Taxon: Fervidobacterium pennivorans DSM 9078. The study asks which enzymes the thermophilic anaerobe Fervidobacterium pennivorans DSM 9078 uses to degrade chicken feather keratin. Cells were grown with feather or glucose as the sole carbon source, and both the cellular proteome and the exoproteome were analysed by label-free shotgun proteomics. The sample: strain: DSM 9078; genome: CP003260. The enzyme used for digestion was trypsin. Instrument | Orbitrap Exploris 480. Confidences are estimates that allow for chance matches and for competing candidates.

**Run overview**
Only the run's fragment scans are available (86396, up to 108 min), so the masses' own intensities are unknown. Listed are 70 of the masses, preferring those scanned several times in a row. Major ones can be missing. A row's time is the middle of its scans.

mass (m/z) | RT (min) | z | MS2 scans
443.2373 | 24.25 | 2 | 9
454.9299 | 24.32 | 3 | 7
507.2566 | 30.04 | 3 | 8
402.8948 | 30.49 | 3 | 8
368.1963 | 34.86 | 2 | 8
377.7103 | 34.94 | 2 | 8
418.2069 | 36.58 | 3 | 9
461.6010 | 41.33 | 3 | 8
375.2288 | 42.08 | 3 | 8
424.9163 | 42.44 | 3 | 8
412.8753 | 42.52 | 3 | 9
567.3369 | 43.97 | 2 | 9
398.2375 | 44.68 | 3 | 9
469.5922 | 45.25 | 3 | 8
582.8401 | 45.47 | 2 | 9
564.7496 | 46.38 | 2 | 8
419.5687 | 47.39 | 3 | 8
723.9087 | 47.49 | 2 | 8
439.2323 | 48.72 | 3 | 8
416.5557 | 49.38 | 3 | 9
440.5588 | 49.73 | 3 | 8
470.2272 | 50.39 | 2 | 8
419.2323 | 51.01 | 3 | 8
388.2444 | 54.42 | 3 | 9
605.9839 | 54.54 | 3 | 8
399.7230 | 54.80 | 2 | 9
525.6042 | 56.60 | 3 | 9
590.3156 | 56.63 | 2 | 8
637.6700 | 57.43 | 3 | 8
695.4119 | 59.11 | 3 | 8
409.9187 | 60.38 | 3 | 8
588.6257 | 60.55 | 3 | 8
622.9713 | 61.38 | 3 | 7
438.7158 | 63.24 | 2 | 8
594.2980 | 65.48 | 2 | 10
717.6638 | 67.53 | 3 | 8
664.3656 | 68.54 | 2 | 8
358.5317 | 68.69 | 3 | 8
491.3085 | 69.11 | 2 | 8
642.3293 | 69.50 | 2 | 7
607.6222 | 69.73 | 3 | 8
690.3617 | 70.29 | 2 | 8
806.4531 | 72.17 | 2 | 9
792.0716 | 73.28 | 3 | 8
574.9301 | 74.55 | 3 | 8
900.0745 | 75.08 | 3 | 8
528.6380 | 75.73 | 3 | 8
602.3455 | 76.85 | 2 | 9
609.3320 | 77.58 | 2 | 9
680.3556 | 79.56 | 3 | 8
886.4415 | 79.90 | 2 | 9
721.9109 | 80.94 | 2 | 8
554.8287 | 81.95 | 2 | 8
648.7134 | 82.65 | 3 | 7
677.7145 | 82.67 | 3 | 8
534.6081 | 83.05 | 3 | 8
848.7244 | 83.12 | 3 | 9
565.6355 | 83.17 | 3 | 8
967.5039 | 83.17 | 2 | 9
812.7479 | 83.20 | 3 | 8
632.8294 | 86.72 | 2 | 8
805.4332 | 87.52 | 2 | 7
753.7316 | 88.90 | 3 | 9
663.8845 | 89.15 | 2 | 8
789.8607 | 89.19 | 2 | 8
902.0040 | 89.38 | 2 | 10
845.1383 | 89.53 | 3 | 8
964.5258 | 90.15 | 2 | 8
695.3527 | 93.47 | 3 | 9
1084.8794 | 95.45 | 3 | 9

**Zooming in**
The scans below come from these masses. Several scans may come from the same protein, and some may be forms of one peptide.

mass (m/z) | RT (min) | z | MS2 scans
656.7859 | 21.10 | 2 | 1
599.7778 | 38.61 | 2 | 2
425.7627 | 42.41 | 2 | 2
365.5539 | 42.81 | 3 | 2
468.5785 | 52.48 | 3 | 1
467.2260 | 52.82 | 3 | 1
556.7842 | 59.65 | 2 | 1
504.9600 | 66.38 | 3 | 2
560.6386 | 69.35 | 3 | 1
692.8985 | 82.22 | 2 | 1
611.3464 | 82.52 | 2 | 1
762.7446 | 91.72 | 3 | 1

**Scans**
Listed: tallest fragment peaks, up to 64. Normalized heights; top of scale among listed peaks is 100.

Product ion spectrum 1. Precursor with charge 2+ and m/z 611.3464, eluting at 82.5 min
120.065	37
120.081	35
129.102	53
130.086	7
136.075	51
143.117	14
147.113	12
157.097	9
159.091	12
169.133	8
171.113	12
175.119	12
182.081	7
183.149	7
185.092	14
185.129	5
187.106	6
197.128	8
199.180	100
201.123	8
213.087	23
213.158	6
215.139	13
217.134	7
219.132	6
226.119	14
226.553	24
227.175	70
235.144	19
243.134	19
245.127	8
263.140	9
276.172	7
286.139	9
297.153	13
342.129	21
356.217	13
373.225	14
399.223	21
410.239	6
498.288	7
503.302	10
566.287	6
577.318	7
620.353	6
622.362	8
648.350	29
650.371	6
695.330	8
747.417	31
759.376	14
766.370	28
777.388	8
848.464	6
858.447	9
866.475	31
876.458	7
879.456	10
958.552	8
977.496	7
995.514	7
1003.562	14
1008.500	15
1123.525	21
Top hit: ILEPFKGFAVT
Confidence: very high
Alternative assignments: none in contention
Assignments: 120.065 y1, 219.132 y2, 866.475 y8, 995.514 y9, 227.175 b2, 356.217 b3, 1003.562 b9, 201.123 y2-H2O, 848.464 y8-H2O, 199.180 a2, 373.225 internal-PFK, 648.350 internal-PFKGFA, 120.081 imm F

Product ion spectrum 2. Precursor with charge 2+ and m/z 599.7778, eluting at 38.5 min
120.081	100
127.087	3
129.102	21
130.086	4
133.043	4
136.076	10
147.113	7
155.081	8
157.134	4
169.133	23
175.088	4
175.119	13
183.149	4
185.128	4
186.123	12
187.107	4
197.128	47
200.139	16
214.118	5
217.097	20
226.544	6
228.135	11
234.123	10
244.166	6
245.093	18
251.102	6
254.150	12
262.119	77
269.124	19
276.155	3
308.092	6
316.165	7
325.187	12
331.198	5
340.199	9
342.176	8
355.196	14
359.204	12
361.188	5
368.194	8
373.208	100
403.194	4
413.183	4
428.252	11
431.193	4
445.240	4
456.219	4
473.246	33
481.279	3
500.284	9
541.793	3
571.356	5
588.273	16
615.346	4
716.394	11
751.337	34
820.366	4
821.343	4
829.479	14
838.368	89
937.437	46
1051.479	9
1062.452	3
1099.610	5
Top hit: FNVSYDNPSR
Confidence: very high
Alternative assignments: none in contention
Assignments: 175.119 y1, 359.204 y3, 473.246 y4, 588.273 y5, 751.337 y6, 838.368 y7, 937.437 y8, 1051.479 y9, 262.119 b2, 361.188 b3, 342.176 y3-NH3, 456.219 y4-NH3, 821.343 y7-NH3, 245.093 b2-NH3, 431.193 b4-NH3, 234.123 a2, 186.123 internal-NV-CO, 187.107 internal-VS, 214.118 internal-NV, 251.102 internal-SY, 120.081 imm F, 136.076 imm Y

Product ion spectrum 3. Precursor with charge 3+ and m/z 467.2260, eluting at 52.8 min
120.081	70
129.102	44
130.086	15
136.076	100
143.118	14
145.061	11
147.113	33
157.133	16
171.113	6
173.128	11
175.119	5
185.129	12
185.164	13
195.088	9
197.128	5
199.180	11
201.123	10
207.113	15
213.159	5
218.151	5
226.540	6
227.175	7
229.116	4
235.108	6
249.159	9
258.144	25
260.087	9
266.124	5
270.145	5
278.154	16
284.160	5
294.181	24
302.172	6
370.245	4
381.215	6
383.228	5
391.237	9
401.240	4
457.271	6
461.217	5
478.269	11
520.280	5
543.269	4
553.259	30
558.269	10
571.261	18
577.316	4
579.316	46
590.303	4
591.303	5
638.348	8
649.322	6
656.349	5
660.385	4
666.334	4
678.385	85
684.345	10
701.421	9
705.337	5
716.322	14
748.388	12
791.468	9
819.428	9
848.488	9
Top hit: GHATFGLYSGDFK
Confidence: very high
Alternative assignments: none in contention
Assignments: 147.113 y1, 294.181 y2, 553.259 y5, 716.322 y6, 195.088 b2, 266.124 b3, 571.261 b6, 684.345 b7, 129.102 y1-H2O, 130.086 y1-NH3, 666.334 b7-H2O, 543.269 a6, 656.349 a7, 260.087 internal-SGD, 120.081 imm F, 136.076 imm Y
Further peaks fit a co-eluting peptide: LAVEMLEK, charge 2, m/z 466.76; its peaks: 185.129 b2, 520.280 y4, 649.322 y5, 748.388 y6, 819.428 y7

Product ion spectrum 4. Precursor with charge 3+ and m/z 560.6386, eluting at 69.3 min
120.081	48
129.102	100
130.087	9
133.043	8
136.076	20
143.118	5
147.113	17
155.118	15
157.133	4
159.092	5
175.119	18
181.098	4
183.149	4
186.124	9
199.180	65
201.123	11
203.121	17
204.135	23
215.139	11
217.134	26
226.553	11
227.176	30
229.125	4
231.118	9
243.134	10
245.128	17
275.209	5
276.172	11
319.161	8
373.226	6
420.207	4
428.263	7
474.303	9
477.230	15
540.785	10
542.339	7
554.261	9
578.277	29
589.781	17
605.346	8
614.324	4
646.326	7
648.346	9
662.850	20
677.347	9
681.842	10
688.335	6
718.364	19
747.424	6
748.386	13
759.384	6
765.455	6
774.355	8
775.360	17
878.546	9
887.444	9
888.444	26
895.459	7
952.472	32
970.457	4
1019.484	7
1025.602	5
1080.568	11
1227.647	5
Compared with scan 1, the neutral mass is about 458.22 Da heavier. Recurring here: scan 1's b2. Moved by the same mass: scan 1's y1 to 578.277 (y6 here), y2 to 677.347 (y7 here).
Top hit: ILEPFKGFAVTGTDGK
Confidence: very high
Alternative assignments: none in contention
Assignments: 147.113 y1, 204.135 y2, 319.161 y3, 420.207 y4, 477.230 y5, 578.277 y6, 677.347 y7, 748.386 y8, 895.459 y9, 952.472 y10, 1080.568 y11, 540.785 y11++, 1227.647 y12, 614.324 y12++, 662.850 y13++, 227.176 b2, 129.102 y1-H2O, 130.087 y1-NH3, 186.124 y2-H2O, 718.364 y14-H2O++, 199.180 a2, 201.123 internal-VT, 215.139 internal-LE-CO, 217.134 internal-PF-CO, 243.134 internal-LE, 245.128 internal-PF, 276.172 internal-FK, 373.226 internal-PFK, 648.346 internal-PFKGFA, 120.081 imm F

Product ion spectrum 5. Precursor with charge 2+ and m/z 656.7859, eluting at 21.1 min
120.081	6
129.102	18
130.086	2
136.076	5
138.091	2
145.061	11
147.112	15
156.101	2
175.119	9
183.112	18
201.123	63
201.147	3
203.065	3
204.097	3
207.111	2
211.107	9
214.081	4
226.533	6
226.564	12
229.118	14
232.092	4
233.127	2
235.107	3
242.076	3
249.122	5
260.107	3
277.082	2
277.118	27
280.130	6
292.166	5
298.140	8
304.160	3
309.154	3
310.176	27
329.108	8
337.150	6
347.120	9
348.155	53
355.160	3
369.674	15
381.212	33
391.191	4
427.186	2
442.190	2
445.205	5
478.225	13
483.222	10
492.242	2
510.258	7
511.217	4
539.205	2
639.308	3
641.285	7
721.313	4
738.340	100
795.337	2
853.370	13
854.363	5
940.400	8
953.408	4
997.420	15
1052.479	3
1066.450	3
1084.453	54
Top hit: EVSGSDPYSSER
Confidence: very high
Alternative assignments: none in contention
Assignments: 175.119 y1, 304.160 y2, 391.191 y3, 478.225 y4, 641.285 y5, 738.340 y6, 369.674 y6++, 853.370 y7, 427.186 y7++, 940.400 y8, 997.420 y9, 1084.453 y10, 229.118 b2, 721.313 y6-NH3, 1066.450 y10-H2O, 211.107 b2-H2O, 298.140 b3-H2O, 355.160 b4-H2O, 442.190 b5-H2O, 201.123 a2, 145.061 internal-SG, 203.065 internal-SD, 214.081 internal-SGS-H2O, 232.092 internal-SGS, 347.120 internal-SGSD, 348.155 internal-PYS, 136.076 imm Y

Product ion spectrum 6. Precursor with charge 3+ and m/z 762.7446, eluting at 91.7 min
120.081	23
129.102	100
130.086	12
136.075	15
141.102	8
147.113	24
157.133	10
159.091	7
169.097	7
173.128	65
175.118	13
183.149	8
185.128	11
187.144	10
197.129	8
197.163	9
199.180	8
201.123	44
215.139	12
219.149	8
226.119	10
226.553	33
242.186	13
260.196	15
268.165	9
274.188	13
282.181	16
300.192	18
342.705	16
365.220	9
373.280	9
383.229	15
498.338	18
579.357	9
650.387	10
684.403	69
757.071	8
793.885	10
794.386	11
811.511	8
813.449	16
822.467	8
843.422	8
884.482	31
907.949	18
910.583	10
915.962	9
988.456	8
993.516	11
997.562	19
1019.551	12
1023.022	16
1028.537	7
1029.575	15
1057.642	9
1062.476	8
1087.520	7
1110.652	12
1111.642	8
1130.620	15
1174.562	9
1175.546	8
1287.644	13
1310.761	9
Top hit: KLTIVDDYAHTAEEVEVLLK
Confidence: very high
Alternative assignments: none in contention
Assignments: 147.113 y1, 260.196 y2, 373.280 y3, 187.144 y3++, 1029.575 y9, 1130.620 y10, 915.962 y16++, 1023.022 y18++, 242.186 b2, 1019.551 b9, 793.885 b14++, 843.422 b15++, 907.949 b16++, 129.102 y1-H2O, 130.086 y1-NH3, 757.071 prec-NH3+++, 136.075 imm Y, 794.386 b14++ isotope
Further peaks fit a co-eluting peptide: SIVFMDSGHSLLLAEPALEVR, charge 3, m/z 762.07; its peaks: 175.118 y1, 201.123 b2, 274.188 y2, 300.192 b3, 684.403 y6, 813.449 y7, 884.482 y8, 997.562 y9, 1110.652 y10, 1174.562 b11, 1287.644 b12, 1310.761 y12

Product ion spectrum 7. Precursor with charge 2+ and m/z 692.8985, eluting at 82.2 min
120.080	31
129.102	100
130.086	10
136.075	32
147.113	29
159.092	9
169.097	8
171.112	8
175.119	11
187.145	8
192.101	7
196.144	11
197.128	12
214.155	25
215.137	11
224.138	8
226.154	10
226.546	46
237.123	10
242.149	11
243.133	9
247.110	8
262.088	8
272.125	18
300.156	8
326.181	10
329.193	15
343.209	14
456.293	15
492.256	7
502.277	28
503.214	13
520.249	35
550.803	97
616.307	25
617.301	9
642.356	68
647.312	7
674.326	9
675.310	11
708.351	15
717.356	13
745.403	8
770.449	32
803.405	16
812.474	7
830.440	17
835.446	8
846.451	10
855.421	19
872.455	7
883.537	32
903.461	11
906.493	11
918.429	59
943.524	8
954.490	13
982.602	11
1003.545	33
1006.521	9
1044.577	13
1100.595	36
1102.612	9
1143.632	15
Top hit: QIVTIITPWGEK
Confidence: high
Alternative assignments: LGIPPAEAIEFVK picked at isotope +1 (very low)
More than one sequence is compatible with the scan.
Assignments for the leading candidate: 147.113 y1, 616.307 y5, 717.356 y6, 830.440 y7, 943.524 y8, 1044.577 y9, 1143.632 y10, 242.149 b2, 129.102 y1-H2O, 130.086 y1-NH3, 224.138 b2-H2O, 214.155 a2, 159.092 imm W

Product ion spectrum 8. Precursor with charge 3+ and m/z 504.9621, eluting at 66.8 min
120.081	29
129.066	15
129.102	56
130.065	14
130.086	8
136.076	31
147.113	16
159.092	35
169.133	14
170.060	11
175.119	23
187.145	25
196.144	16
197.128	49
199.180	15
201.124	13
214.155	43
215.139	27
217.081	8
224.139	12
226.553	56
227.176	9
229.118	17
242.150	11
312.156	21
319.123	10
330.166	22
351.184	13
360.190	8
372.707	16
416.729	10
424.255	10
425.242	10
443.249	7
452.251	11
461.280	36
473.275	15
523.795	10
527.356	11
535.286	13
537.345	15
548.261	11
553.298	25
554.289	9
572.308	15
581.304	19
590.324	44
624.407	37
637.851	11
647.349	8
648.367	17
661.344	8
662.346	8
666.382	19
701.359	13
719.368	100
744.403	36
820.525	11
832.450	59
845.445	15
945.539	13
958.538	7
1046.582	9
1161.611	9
Compared with scan 7, the neutral mass is about 128.08 Da heavier. Recurring here: scan 7's b2 and y1. Moved by the same mass: that scan's y5 to 744.403 (y6 here), y6 to 845.445 (y7 here), y7 to 958.538 (y8 here).
Top hit: QIVTIITPWGEKK
Confidence: very high
Alternative assignments: none in contention
Assignments: 147.113 y1, 461.280 y4, 647.349 y5, 744.403 y6, 372.707 y6++, 845.445 y7, 958.538 y8, 242.150 b2, 129.102 y1-H2O, 130.086 y1-NH3, 224.139 b2-H2O, 424.255 b4-H2O, 425.242 b4-NH3, 537.345 b5-H2O, 214.155 a2, 159.092 imm W

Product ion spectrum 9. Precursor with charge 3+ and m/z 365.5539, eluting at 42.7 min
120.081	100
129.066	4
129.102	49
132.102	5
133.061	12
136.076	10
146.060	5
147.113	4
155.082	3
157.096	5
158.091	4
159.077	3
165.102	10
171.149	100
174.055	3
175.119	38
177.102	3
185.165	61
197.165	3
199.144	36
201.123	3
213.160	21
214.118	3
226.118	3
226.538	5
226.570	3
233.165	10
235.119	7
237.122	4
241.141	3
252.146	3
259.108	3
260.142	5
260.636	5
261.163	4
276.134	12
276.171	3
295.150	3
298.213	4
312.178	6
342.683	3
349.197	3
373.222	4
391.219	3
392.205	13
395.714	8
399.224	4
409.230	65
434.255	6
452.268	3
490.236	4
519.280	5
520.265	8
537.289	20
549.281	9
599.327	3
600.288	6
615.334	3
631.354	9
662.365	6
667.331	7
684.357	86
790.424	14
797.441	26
Top hit: VVVIFQPHR
Confidence: very high
Alternative assignments: none in contention
Assignments: 175.119 y1, 312.178 y2, 409.230 y3, 537.289 y4, 684.357 y5, 342.683 y5++, 797.441 y6, 399.224 y6++, 199.144 b2, 298.213 b3, 158.091 y1-NH3, 295.150 y2-NH3, 391.219 y3-H2O, 392.205 y3-NH3, 519.280 y4-H2O, 520.265 y4-NH3, 260.636 y4-NH3++, 667.331 y5-NH3, 171.149 a2, 185.165 internal-VI-CO, 213.160 internal-VI, 226.118 internal-QP, 235.119 internal-PH, 276.134 internal-FQ, 120.081 imm F

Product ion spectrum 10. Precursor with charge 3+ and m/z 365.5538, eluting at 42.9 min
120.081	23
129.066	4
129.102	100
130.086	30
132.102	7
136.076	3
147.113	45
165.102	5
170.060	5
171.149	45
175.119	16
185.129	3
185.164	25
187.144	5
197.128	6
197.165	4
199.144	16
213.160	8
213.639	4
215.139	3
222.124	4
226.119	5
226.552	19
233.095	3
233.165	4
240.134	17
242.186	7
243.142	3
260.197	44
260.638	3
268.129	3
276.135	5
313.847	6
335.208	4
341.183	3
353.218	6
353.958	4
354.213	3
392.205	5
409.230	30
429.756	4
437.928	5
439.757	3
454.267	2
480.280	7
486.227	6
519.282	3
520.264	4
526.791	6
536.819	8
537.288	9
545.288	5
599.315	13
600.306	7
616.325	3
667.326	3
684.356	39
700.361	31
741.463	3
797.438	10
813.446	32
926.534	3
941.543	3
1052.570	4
Same precursor as scan 9 and at about the same time. The peaks in common include that scan's b2, y1, y3, y4, y5 and y6.
Top hit: VVVIFQPHR
Confidence: very high
Alternative assignments: none in contention
Assignments: 175.119 y1, 409.230 y3, 537.288 y4, 684.356 y5, 797.438 y6, 199.144 b2, 392.205 y3-NH3, 520.264 y4-NH3, 667.326 y5-NH3, 171.149 a2, 120.081 imm F

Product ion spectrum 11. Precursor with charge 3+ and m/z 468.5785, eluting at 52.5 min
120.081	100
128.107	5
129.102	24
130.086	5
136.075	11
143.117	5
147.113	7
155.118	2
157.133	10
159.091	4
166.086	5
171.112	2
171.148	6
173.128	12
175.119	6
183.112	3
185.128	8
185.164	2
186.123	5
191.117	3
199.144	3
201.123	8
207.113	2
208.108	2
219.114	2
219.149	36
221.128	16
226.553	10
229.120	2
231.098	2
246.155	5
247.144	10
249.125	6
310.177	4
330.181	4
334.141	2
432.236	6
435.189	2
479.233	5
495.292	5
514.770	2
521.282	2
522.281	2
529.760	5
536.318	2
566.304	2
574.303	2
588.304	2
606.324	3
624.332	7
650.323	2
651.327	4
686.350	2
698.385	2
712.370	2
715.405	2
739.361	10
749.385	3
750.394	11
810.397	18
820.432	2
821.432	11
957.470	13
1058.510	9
Top hit: FVVTFADEGKYK
Confidence: very high
Alternative assignments: none in contention
Assignments: 147.113 y1, 310.177 y2, 495.292 y4, 624.332 y5, 739.361 y6, 810.397 y7, 957.470 y8, 479.233 y8++, 1058.510 y9, 529.760 y9++, 247.144 b2, 129.102 y1-H2O, 130.086 y1-NH3, 606.324 y5-H2O, 219.149 a2, 171.148 internal-VV-CO, 173.128 internal-VT-CO, 183.112 internal-VT-H2O, 186.123 internal-GK, 191.117 internal-FA-CO, 199.144 internal-VV, 201.123 internal-VT, 219.114 internal-FA, 221.128 internal-TF-CO, 249.125 internal-TF, 334.141 internal-FAD, 435.189 internal-TFAD, 120.081 imm F, 136.075 imm Y

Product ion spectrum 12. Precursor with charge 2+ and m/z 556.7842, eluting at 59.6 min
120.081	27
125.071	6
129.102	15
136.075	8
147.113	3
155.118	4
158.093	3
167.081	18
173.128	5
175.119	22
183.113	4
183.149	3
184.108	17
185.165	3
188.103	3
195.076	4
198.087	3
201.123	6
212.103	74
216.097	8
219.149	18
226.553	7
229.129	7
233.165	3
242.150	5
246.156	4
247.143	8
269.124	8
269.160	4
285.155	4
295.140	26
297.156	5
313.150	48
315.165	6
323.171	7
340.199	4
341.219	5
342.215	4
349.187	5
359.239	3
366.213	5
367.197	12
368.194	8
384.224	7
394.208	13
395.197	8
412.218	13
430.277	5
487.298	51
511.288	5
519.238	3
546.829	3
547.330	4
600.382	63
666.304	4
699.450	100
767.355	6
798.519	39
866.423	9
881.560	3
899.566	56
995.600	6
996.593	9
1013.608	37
Against scan 11, the neutral mass is about 291.16 Da lighter. The peaks in common include that scan's b2 and y1. Shifted by that mass: scan 11's y7 to 519.238 (y5 here), y8 to 666.304 (y6 here), y9 to 767.355 (y7 here).
Top hit: FVVTFADEGK
Confidence: high
Alternative assignments: none in contention
Assignments: 147.113 y1, 519.238 y5, 666.304 y6, 767.355 y7, 866.423 y8, 247.143 b2, 129.102 y1-H2O, 315.165 y3-H2O, 229.129 b2-H2O, 219.149 a2, 120.081 imm F

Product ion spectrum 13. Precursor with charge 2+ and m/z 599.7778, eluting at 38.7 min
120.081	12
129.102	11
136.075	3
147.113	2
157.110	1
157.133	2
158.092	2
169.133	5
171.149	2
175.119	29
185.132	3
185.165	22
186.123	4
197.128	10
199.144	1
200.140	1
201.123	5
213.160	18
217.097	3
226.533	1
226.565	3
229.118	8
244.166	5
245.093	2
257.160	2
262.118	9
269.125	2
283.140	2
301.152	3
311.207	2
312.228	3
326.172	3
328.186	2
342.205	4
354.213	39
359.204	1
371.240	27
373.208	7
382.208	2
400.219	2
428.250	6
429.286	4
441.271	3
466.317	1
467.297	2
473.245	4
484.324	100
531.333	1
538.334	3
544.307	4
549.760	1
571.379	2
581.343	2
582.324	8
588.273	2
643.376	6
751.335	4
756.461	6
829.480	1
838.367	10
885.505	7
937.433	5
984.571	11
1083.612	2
The same precursor as scan 2 and at about the same time. The peaks in common include scan 2's b2, y1, y3, y4, y5, y6, y7 and y8.
Top hit: FNVSYDNPSR
Confidence: very high
Alternative assignments: none in contention
Assignments: 175.119 y1, 359.204 y3, 473.245 y4, 588.273 y5, 751.335 y6, 838.367 y7, 937.433 y8, 262.118 b2, 157.110 y1-H2O, 158.092 y1-NH3, 245.093 b2-NH3, 120.081 imm F, 136.075 imm Y

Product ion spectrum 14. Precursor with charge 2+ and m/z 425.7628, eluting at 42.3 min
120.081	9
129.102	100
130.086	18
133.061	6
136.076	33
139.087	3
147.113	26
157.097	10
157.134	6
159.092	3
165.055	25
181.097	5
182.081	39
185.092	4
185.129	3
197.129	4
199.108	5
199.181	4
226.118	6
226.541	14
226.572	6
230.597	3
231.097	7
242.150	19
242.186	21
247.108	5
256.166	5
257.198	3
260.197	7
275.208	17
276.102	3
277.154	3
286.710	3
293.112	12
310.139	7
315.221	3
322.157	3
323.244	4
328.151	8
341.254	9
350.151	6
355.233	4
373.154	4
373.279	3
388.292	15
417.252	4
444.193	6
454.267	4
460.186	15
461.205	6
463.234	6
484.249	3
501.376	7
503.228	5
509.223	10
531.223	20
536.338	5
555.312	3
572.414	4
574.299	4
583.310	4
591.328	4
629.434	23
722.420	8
Top hit: AMFKLLK
Confidence: moderate
Alternative assignments: AYSRLIK (very low)
More than one sequence is compatible with the scan.
Assignments for the leading candidate: 147.113 y1, 260.197 y2, 373.279 y3, 501.376 y4, 350.151 b3, 591.328 b5, 129.102 y1-H2O, 130.086 y1-NH3, 242.186 y2-H2O, 574.299 b5-NH3, 322.157 a3, 417.252 prec-NH3++, 120.081 imm F
Further peaks fit a co-eluting peptide: SPQM[Oxidation]ALGAIIKK, charge 3, m/z 424.92; its peaks: 185.092 b2, 275.208 y2, 388.292 y3, 460.186 b4, 531.223 b5, 572.414 y5, 629.434 y6

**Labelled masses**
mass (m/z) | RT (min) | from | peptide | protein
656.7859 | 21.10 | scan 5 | EVSGSDPYSSER | UDP-N-acetylmuramate--L-alanine ligase (H9UEK3)
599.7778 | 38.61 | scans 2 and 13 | FNVSYDNPSR | UDP-N-acetylmuramate--L-alanine ligase (H9UEK3)
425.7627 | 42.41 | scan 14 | AMFKLLK (uncertain) | ABC transporter ATP-binding protein (A0A7V4NEP1), if the peptide is right
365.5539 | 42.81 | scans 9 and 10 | VVVIFQPHR | UDP-N-acetylmuramate--L-alanine ligase (H9UEK3)
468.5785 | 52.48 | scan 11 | FVVTFADEGKYK | UDP-N-acetylmuramate--L-alanine ligase (H9UEK3)
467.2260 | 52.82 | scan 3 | GHATFGLYSGDFK | UDP-N-acetylmuramate--L-alanine ligase (H9UEK3)
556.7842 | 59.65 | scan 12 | FVVTFADEGK | UDP-N-acetylmuramate--L-alanine ligase (H9UEK3)
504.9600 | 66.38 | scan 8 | QIVTIITPWGEKK | UDP-N-acetylmuramate--L-alanine ligase (H9UEK3)
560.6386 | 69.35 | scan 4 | ILEPFKGFAVTGTDGK | UDP-N-acetylmuramate--L-alanine ligase (H9UEK3)
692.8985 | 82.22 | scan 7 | QIVTIITPWGEK | UDP-N-acetylmuramate--L-alanine ligase (H9UEK3)
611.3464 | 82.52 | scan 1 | ILEPFKGFAVT | UDP-N-acetylmuramate--L-alanine ligase (H9UEK3)
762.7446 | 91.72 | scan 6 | KLTIVDDYAHTAEEVEVLLK | UDP-N-acetylmuramate--L-alanine ligase (H9UEK3)

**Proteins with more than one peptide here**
- Scans 1, 2, 3, 4, 5, 6, 7, 8, 9, 10, 11, 12 and 13: 11 peptides of UDP-N-acetylmuramate--L-alanine ligase (Ferpe_1897, H9UEK3). These scans cover residues 37-48, 107-122, 217-241, 252-264, 309-338 and 349-357 of its 447 residues.